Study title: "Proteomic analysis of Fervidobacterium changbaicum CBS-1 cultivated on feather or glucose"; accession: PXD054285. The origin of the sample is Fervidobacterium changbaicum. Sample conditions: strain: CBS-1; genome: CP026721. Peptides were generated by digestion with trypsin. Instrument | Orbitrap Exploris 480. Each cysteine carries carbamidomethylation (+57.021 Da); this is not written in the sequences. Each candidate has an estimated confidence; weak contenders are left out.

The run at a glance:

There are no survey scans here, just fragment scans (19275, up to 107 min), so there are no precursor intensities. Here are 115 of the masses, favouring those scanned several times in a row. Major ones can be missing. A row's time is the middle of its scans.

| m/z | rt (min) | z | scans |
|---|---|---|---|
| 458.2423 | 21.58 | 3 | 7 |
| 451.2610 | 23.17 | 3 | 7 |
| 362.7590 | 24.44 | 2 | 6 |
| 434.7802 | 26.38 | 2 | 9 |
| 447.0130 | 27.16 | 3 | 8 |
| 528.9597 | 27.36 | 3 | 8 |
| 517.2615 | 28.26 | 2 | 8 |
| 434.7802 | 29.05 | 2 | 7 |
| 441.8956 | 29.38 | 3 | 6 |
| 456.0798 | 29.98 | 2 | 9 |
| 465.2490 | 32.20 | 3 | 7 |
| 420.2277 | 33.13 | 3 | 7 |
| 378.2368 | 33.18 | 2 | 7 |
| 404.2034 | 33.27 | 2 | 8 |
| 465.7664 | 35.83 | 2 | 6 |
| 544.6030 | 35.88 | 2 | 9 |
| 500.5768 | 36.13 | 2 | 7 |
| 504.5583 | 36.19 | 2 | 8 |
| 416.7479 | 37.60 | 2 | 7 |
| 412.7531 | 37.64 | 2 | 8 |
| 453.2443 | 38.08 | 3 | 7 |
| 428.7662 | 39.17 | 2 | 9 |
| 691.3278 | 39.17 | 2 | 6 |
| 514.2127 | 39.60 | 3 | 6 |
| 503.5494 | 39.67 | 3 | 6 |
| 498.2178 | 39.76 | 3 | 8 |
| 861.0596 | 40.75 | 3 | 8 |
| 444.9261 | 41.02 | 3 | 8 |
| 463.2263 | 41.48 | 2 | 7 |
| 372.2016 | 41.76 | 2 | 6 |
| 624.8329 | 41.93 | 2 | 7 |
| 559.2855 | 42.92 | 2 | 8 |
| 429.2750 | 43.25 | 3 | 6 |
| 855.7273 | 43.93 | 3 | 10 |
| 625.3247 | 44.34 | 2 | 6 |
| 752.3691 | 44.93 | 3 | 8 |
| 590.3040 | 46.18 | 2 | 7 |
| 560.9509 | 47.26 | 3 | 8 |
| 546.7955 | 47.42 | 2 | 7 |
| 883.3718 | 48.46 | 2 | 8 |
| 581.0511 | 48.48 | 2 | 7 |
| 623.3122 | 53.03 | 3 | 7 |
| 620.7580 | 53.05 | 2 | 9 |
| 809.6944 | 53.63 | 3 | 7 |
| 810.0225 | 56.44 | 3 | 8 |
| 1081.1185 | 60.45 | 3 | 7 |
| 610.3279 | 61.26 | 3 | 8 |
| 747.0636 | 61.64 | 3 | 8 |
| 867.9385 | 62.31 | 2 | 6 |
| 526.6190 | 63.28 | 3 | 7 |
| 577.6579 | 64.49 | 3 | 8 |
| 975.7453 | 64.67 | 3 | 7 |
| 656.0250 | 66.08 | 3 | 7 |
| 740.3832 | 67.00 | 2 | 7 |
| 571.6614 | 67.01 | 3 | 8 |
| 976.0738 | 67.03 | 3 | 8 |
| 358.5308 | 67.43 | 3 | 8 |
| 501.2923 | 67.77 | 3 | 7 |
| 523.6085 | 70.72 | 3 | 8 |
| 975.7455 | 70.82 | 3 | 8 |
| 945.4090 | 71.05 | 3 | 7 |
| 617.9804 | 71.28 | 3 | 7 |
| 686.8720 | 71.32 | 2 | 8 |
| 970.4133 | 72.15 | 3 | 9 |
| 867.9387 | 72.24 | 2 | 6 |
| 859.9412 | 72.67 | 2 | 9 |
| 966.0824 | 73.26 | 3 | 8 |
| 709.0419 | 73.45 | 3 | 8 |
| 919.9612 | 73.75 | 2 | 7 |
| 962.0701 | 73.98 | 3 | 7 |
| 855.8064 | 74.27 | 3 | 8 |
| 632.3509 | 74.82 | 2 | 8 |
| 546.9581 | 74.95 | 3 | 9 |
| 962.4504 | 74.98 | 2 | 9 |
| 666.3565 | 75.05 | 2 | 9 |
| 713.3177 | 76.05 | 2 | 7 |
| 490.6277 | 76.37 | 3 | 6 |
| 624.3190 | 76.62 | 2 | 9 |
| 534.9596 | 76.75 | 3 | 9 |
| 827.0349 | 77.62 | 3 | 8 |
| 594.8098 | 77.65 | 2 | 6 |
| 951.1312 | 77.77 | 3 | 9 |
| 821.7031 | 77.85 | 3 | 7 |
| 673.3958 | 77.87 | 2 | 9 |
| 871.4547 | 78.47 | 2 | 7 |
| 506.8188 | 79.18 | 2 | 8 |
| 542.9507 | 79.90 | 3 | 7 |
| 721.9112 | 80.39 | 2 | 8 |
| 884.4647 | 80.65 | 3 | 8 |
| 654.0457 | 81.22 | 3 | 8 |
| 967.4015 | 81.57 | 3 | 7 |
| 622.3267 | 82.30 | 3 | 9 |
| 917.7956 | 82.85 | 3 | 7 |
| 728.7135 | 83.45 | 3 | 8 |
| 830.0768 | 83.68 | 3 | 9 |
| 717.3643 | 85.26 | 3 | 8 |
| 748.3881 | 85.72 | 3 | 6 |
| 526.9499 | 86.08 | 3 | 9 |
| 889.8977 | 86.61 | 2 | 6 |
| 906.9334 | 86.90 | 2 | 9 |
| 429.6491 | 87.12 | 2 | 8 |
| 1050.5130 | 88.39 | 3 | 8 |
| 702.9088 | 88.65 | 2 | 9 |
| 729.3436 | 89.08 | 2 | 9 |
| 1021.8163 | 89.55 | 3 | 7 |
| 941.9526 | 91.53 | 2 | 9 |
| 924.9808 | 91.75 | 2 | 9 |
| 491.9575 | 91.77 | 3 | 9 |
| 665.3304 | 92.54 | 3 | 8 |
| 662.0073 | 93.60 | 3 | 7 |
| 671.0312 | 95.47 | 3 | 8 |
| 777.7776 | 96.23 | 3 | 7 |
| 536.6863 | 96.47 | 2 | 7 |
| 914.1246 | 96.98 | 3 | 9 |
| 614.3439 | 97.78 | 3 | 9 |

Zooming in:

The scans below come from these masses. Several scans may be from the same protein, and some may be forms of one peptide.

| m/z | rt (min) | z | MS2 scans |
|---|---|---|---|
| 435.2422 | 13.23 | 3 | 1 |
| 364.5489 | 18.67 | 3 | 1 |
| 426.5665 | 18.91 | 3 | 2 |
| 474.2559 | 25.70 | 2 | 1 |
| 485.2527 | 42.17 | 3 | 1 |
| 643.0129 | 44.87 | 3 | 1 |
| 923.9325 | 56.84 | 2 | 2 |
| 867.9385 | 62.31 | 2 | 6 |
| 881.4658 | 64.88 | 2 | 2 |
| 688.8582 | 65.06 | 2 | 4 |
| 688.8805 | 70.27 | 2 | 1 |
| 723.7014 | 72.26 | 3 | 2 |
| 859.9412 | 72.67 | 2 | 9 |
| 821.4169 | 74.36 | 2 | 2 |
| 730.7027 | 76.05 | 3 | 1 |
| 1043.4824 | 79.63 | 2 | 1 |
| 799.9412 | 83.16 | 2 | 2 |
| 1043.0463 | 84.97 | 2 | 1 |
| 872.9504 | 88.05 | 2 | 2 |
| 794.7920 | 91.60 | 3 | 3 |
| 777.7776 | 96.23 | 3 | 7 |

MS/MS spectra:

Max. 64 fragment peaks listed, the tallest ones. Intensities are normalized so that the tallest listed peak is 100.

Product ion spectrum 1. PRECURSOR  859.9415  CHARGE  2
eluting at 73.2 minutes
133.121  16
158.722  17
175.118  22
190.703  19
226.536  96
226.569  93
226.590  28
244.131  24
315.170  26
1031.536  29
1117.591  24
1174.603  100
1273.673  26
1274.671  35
Peaks accounted for: 175.118 [y1 +R], 1117.591 [y11], 1174.603 [y12 +G], 1273.673 [y13 +V], 244.131 [b3 +SVG], 315.170 [b4 +A], 1274.671 [y13 iso1]
Rank 1: SVGAMVGSGGIVAITEDR
Estimated confidence: 90%

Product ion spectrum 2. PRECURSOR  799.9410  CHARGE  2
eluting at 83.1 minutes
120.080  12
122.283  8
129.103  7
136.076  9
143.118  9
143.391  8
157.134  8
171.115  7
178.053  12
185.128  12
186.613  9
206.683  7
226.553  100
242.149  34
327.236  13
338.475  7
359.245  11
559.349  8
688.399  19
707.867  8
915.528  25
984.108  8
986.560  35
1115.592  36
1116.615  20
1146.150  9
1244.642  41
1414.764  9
Peaks accounted for: 359.245 [y3 +ALR], 559.349 [y5 +SL], 688.399 [y6 +E], 915.528 [y8 +NI], 986.560 [y9 +A], 1115.592 [y10 +E], 1244.642 [y11 +E], 1414.764 [y13 +GL], 707.867 [y13++], 185.128 [b2 +LA], 242.149 [b3 +G], 157.134 [a2]
Rank 1: LAGLEEANIESLALR
Estimated confidence: 99%

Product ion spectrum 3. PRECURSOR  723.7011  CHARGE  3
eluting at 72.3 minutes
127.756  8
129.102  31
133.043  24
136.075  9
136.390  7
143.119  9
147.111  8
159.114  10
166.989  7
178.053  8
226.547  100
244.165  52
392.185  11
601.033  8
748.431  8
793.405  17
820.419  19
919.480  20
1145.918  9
Peaks accounted for: 147.111 [y1 +K], 244.165 [y2 +P], 748.431 [y6], 820.419 [b8], 919.480 [b9 +V], 129.102 [y1-H2O], 159.114 [a2], 133.043 [immonium C(cam)], 136.075 [immonium Y]
Rank 1: SVDKGYIGVCENVEVYIPK
Estimated confidence: 90%

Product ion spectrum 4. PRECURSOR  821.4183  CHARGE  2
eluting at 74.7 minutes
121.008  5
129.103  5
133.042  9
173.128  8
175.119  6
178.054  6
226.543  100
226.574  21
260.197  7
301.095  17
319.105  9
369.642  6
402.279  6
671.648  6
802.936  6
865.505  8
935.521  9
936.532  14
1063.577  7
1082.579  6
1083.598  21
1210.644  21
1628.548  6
Peaks accounted for: 260.197 [y2 +IK], 1063.577 [y9], 1210.644 [y10 +F], 319.105 [b3 +GTC], 129.103 [y1-H2O], 301.095 [b3-H2O], 133.042 [immonium C(cam)]
Rank 1: GTCIFEQNGYIVIK
Estimated confidence: 90%

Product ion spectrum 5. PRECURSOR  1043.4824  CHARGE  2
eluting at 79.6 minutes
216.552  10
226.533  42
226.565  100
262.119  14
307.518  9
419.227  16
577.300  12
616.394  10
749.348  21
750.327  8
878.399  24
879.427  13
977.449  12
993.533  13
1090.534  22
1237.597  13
Peaks accounted for: 419.227 [y5], 577.300 [y7 +SA], 749.348 [y9 +GD], 878.399 [y10 +E], 977.449 [y11 +V], 1090.534 [y12 +I], 1237.597 [y13 +F], 262.119 [b2 +NF]
Rank 1: NFEESELFIVEGDSAGGSAK
Estimated confidence: 90%

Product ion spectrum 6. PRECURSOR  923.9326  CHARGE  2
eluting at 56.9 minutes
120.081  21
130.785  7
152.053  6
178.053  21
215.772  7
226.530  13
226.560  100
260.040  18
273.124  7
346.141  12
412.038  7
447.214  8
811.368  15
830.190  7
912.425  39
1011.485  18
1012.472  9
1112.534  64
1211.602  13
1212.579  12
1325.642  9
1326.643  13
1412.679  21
Peaks accounted for: 811.368 [y7], 912.425 [y8 +T], 1011.485 [y9 +V], 1112.534 [y10 +T], 1211.602 [y11 +V], 1325.642 [y12 +N], 1412.679 [y13 +S], 346.141 [b3-H2O], 120.081 [immonium F], 1326.643 [y12 iso1]
Rank 1: ESFASNVTVTSNFSNSR
Estimated confidence: 90%

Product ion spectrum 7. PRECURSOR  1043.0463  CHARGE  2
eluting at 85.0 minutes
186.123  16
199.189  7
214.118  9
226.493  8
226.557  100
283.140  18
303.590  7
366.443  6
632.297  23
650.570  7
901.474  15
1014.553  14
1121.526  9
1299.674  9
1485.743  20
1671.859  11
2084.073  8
Peaks accounted for: 632.297 [y7], 901.474 [y10 +GLV], 1014.553 [y11 +L], 1299.674 [y14 +GEV], 1485.743 [y16 +GE], 1671.859 [y18 +SV], 214.118 [b2 +NV], 283.140 [b3-H2O], 186.123 [a2]
Rank 1: NVSISVGEGEVLGLVGENGAGK
Estimated confidence: 90%

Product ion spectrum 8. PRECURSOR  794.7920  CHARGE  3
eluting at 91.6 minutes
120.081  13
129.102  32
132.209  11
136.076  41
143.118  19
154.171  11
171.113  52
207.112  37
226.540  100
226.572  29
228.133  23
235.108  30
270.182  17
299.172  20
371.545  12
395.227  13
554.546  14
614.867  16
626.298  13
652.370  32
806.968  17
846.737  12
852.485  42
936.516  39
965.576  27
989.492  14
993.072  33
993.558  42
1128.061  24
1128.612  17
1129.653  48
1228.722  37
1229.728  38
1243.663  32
Peaks accounted for: 1129.653 [y10], 1228.722 [y11 +V], 614.867 [y11++], 806.968 [y15++], 936.516 [y18++ +GTT], 993.072 [y19++ +L], 171.113 [b2 +VA], 270.182 [b3 +V], 652.370 [b7-NH3], 143.118 [a2], 299.172 [internal-AVQ], 1229.728 [y11 iso1]
Rank 1: VAVQLGTTGDLVVSEIKGIEVVR
Estimated confidence: 90%

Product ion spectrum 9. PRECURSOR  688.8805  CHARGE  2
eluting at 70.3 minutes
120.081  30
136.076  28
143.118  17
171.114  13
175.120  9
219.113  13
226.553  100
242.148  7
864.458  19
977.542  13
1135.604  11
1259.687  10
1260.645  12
Peaks accounted for: 175.120 [y1 +R], 864.458 [y7], 977.542 [y8 +I], 1135.604 [y10 +SA], 171.114 [b2 +AV], 242.148 [b3 +A], 143.118 [a2], 136.076 [immonium Y]
Rank 1: AVASAINYDALIR
Estimated confidence: 90%

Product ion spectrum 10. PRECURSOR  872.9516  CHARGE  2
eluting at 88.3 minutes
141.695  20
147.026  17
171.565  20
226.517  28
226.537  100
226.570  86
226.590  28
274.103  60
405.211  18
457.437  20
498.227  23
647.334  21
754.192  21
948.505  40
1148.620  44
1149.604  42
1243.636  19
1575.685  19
Peaks accounted for: 405.211 [y4], 647.334 [y6 +EL], 948.505 [y9 +TTV], 1148.620 [y11 +SL], 498.227 [b5], 274.103 [internal-SEG]
Rank 1: [Gln->pyro-Glu]-QLSEGVSLTTVELSNGK
Estimated confidence: 90%

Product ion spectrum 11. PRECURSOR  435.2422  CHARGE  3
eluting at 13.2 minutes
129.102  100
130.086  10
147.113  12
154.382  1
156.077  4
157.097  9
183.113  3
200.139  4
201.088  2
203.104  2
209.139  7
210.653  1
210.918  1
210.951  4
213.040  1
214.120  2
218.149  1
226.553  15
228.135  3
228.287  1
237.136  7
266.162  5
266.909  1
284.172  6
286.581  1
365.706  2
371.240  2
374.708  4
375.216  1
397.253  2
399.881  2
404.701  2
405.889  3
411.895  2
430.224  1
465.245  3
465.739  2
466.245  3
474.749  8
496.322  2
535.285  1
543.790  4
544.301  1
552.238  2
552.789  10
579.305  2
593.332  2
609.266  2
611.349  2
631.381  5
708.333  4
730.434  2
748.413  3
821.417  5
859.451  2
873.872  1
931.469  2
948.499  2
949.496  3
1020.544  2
Peaks accounted for: 147.113 [y1 +K], 284.172 [y2 +H], 397.253 [y3 +I], 496.322 [y4 +V], 611.349 [y5 +D], 748.413 [y6 +H], 374.708 [y6++], 948.499 [y8 +AE], 474.749 [y8++], 552.789 [y10++ +GV], 200.139 [b2 +AK], 404.701 [b8++], 1020.544 [b10 +VI], 579.305 [b11++ +H], 129.102 [y1-H2O], 130.086 [y1-NH3], 266.162 [y2-H2O], 593.332 [y5-H2O], 365.706 [y6-H2O++], 859.451 [y7-H2O], 430.224 [y7-H2O++], 931.469 [y8-NH3], 465.739 [y8-H2O++], 543.790 [y10-H2O++], 183.113 [b2-NH3], 228.135 [internal-GVA], 465.245 [internal-HDVI], 466.245 [y8-H2O++ iso1]
Rank 1: AKGVAEHDVIHK
Estimated confidence: 99%

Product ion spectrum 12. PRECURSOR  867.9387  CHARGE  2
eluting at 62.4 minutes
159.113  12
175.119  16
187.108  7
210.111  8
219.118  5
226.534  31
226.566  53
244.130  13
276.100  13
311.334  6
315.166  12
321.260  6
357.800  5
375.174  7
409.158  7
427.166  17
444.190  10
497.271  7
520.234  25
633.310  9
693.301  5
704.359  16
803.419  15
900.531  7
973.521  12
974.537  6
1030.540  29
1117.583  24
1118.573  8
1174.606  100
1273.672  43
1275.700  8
Against scan 1, this peptide measures about 15.99 Da heavier. The peaks in common include scan 1's b3, b4, y1, y11, y12 and y13.
Peaks accounted for: 175.119 [y1 +R], 520.234 [y4 +TED], 633.310 [y5 +I], 704.359 [y6 +A], 803.419 [y7 +V], 973.521 [y9 +GI], 1030.540 [y10 +G], 1117.583 [y11 +S], 1174.606 [y12 +G], 1273.672 [y13 +V], 187.108 [b2 +SV], 244.130 [b3 +G], 315.166 [b4 +A], 444.190 [b5-H2O], 497.271 [b6-CH4SO], 159.113 [a2], 276.100 [internal-GAM[Oxidation]]
Rank 1: SVGAM[Oxidation]VGSGGIVAITEDR
Estimated confidence: 99%

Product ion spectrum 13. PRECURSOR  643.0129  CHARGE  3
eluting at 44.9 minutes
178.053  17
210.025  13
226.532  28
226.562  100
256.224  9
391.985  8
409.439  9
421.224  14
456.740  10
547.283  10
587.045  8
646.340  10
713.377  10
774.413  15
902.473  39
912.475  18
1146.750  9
Peaks accounted for: 547.283 [y5], 646.340 [y6 +V], 774.413 [y8 +GA], 902.473 [y10 +GA], 713.377 [b6], 421.224 [b7++ +Q], 912.475 [b8 +A], 456.740 [b8++]
Rank 1: NEKVEIQAIGAGAVNQASK
Estimated confidence: 90%

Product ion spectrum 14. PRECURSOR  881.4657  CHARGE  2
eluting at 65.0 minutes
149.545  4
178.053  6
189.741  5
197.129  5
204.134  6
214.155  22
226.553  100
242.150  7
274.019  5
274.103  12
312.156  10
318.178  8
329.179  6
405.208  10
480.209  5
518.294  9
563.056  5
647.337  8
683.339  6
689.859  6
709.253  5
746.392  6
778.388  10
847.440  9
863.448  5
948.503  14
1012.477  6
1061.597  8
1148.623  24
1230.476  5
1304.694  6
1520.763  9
Compared with scan 10, this peptide measures about 17.03 Da heavier. The peaks in common include that scan's y4, y6, y9 and y11.
Peaks accounted for: 204.134 [y2 +GK], 318.178 [y3 +N], 405.208 [y4 +S], 518.294 [y5 +L], 647.337 [y6 +E], 746.392 [y7 +V], 847.440 [y8 +T], 948.503 [y9 +T], 1061.597 [y10 +L], 1148.623 [y11 +S], 1304.694 [y13 +GV], 1520.763 [y15 +SE], 242.150 [b2 +QL], 329.179 [b3 +S], 312.156 [b3-NH3], 683.339 [b7-H2O], 214.155 [a2], 274.103 [internal-SEG]
Rank 1: QLSEGVSLTTVELSNGK
Estimated confidence: 99%

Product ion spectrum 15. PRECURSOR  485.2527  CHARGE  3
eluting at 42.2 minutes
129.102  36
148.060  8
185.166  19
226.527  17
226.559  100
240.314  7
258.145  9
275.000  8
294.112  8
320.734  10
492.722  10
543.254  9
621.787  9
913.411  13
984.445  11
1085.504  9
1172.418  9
Peaks accounted for: 984.445 [y8], 492.722 [y8++], 129.102 [y1-H2O], 258.145 [y2-H2O], 185.166 [a2]
Rank 1: VLEKTIDYSEEK
Estimated confidence: 60%
Next best: other (40%)

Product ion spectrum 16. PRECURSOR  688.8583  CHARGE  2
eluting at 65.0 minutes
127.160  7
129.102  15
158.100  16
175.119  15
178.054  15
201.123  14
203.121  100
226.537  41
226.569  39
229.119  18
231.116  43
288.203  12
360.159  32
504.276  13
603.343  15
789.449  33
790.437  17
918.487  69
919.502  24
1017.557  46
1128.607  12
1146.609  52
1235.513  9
Peaks accounted for: 175.119 [y1 +R], 288.203 [y2 +I], 504.276 [y4 +SE], 603.343 [y5 +V], 789.449 [y7 +VS], 918.487 [y8 +E], 1017.557 [y9 +V], 1146.609 [y10 +E], 231.116 [b2 +MV], 360.159 [b3 +E], 203.121 [a2], 201.123 [internal-VE-CO], 229.119 [internal-VE]
Rank 1: MVEVEVSVSEIR
Estimated confidence: 99%

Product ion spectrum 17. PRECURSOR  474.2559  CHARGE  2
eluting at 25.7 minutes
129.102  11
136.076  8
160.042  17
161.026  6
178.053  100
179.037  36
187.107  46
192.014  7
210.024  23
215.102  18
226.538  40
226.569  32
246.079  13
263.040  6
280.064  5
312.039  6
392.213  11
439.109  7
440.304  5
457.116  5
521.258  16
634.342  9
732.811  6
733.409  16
Peaks accounted for: 392.213 [y4], 521.258 [y5 +E], 634.342 [y6 +I], 733.409 [y7 +V], 215.102 [b2 +DV], 129.102 [y1-H2O], 187.107 [a2]
Rank 1: DVVIESTGK
Estimated confidence: 99%

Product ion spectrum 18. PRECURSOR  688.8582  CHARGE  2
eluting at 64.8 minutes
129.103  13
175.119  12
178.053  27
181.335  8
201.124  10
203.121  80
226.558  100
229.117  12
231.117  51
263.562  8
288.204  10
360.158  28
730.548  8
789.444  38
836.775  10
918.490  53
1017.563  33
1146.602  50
Same precursor as scan 16 and at about the same time. Shared peaks include scan 16's b2, b3, y1, y2, y7, y8, y9 and y10.
Peaks accounted for: 175.119 [y1 +R], 288.204 [y2 +I], 789.444 [y7], 918.490 [y8 +E], 1017.563 [y9 +V], 1146.602 [y10 +E], 231.117 [b2 +MV], 360.158 [b3 +E], 203.121 [a2], 201.124 [internal-VE-CO], 229.117 [internal-VE]
Rank 1: MVEVEVSVSEIR
Estimated confidence: 99%

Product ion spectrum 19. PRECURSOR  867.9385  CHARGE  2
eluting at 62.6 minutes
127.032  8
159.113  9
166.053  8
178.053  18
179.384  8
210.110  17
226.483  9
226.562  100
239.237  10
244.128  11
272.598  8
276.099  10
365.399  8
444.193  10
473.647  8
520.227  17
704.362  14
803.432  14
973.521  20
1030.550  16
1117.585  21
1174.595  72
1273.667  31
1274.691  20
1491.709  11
Same precursor as scan 12 and at about the same time. Recurring here: that scan's y4, y6, y7, y9, y10, y11, y12 and y13.
Peaks accounted for: 520.227 [y4], 704.362 [y6 +AI], 803.432 [y7 +V], 973.521 [y9 +GI], 1030.550 [y10 +G], 1117.585 [y11 +S], 1174.595 [y12 +G], 1273.667 [y13 +V], 244.128 [b3 +SVG], 444.193 [b5-H2O], 159.113 [a2], 276.099 [internal-GAM[Oxidation]]
Rank 1: SVGAM[Oxidation]VGSGGIVAITEDR
Estimated confidence: 99%

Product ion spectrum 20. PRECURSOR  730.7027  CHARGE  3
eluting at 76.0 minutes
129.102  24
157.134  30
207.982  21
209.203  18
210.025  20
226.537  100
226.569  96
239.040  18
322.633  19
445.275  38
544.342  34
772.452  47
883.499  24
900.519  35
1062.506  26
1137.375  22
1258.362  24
Peaks accounted for: 445.275 [y5], 544.342 [y6 +V], 772.452 [y8 +VE], 900.519 [y9 +Q], 129.102 [y1-H2O], 883.499 [y9-NH3], 157.134 [a2]
Rank 1: ALEESFQQEEVQVEVGGALK
Estimated confidence: 60%
Next best: other (40%)

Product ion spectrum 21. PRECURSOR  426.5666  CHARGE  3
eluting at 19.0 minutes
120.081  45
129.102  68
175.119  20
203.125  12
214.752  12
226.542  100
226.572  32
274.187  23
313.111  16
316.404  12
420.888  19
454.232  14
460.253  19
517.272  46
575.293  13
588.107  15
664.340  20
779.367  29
Peaks accounted for: 175.119 [y1 +R], 274.187 [y2 +V], 460.253 [y4 +GE], 517.272 [y5 +G], 664.340 [y6 +F], 779.367 [y7 +D], 454.232 [y8++ +K], 575.293 [y10++ +IE], 420.888 [parent-NH3+++], 120.081 [immonium F]
Rank 1: KIEKDFGGEVR
Estimated confidence: 99%

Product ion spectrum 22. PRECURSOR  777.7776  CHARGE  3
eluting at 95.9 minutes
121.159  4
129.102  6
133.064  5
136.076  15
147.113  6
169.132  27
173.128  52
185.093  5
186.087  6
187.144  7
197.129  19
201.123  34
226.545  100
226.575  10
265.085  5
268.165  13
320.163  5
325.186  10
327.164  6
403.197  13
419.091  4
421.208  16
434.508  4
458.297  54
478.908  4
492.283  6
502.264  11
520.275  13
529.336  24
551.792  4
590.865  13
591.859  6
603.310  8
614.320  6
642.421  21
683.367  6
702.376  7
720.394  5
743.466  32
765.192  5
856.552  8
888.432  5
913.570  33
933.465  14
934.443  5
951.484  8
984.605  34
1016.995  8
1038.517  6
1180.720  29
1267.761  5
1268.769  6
Peaks accounted for: 147.113 [y1 +K], 458.297 [y4 +PTL], 529.336 [y5 +A], 642.421 [y6 +L], 743.466 [y7 +T], 856.552 [y8 +L], 913.570 [y9 +G], 984.605 [y10 +A], 1180.720 [y12 +PV], 590.865 [y12++], 1267.761 [y13 +S], 201.123 [b2 +TV], 421.208 [b4 +YG], 520.275 [b5 +V], 720.394 [b7 +TV], 951.484 [b10 +SGS], 129.102 [y1-H2O], 403.197 [b4-H2O], 502.264 [b5-H2O], 603.310 [b6-H2O], 702.376 [b7-H2O], 933.465 [b10-H2O], 173.128 [a2], 492.283 [a5], 169.132 [internal-PV-CO], 185.093 [internal-SP], 197.129 [internal-PV], 268.165 [internal-PVA], 320.163 [internal-VYG], 325.186 [internal-PVAG], 136.076 [immonium Y], 1268.769 [y13 iso1]
Rank 1: TVYGVTVSGSLSPVAGLTLAPTLK
Estimated confidence: 99%

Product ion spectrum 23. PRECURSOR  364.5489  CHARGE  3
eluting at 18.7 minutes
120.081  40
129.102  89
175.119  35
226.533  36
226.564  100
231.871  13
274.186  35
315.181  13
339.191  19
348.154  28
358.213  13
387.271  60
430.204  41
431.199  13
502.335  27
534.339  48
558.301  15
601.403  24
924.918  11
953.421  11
Peaks accounted for: 175.119 [y1 +R], 274.186 [y2 +V], 387.271 [y3 +I], 534.339 [y4 +F], 430.204 [b4], 558.301 [b5 +K], 120.081 [immonium F]
Rank 1: RASDKFIVR
Estimated confidence: 99%

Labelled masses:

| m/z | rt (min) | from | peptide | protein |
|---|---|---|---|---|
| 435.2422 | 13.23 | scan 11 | AKGVAEHDVIHK | - |
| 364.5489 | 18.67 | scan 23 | RASDKFIVR | - |
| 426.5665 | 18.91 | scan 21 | KIEKDFGGEVR | - |
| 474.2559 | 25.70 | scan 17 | DVVIESTGK | - |
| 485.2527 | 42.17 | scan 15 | VLEKTIDYSEEK (uncertain) | - |
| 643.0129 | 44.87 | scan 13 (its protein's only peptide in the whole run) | NEKVEIQAIGAGAVNQASK | Stage V sporulation protein S (A0ABX5QQ55) (rests on one peptide) |
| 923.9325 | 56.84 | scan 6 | ESFASNVTVTSNFSNSR | - |
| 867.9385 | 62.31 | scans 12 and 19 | SVGAM[Oxidation]VGSGGIVAITEDR | - |
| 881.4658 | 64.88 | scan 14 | QLSEGVSLTTVELSNGK | - |
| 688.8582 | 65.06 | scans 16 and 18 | MVEVEVSVSEIR | - |
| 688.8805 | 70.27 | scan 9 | AVASAINYDALIR | - |
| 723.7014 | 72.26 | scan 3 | SVDKGYIGVCENVEVYIPK | - |
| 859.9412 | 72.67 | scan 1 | SVGAMVGSGGIVAITEDR | - |
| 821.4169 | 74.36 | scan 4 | GTCIFEQNGYIVIK | - |
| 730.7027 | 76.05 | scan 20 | ALEESFQQEEVQVEVGGALK (uncertain) | - |
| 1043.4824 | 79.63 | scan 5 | NFEESELFIVEGDSAGGSAK | - |
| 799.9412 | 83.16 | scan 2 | LAGLEEANIESLALR | - |
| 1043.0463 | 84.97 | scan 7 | NVSISVGEGEVLGLVGENGAGK | - |
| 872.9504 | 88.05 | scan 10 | [Gln->pyro-Glu]-QLSEGVSLTTVELSNGK | - |
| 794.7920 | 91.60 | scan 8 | VAVQLGTTGDLVVSEIKGIEVVR | - |
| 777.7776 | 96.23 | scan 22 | TVYGVTVSGSLSPVAGLTLAPTLK | - |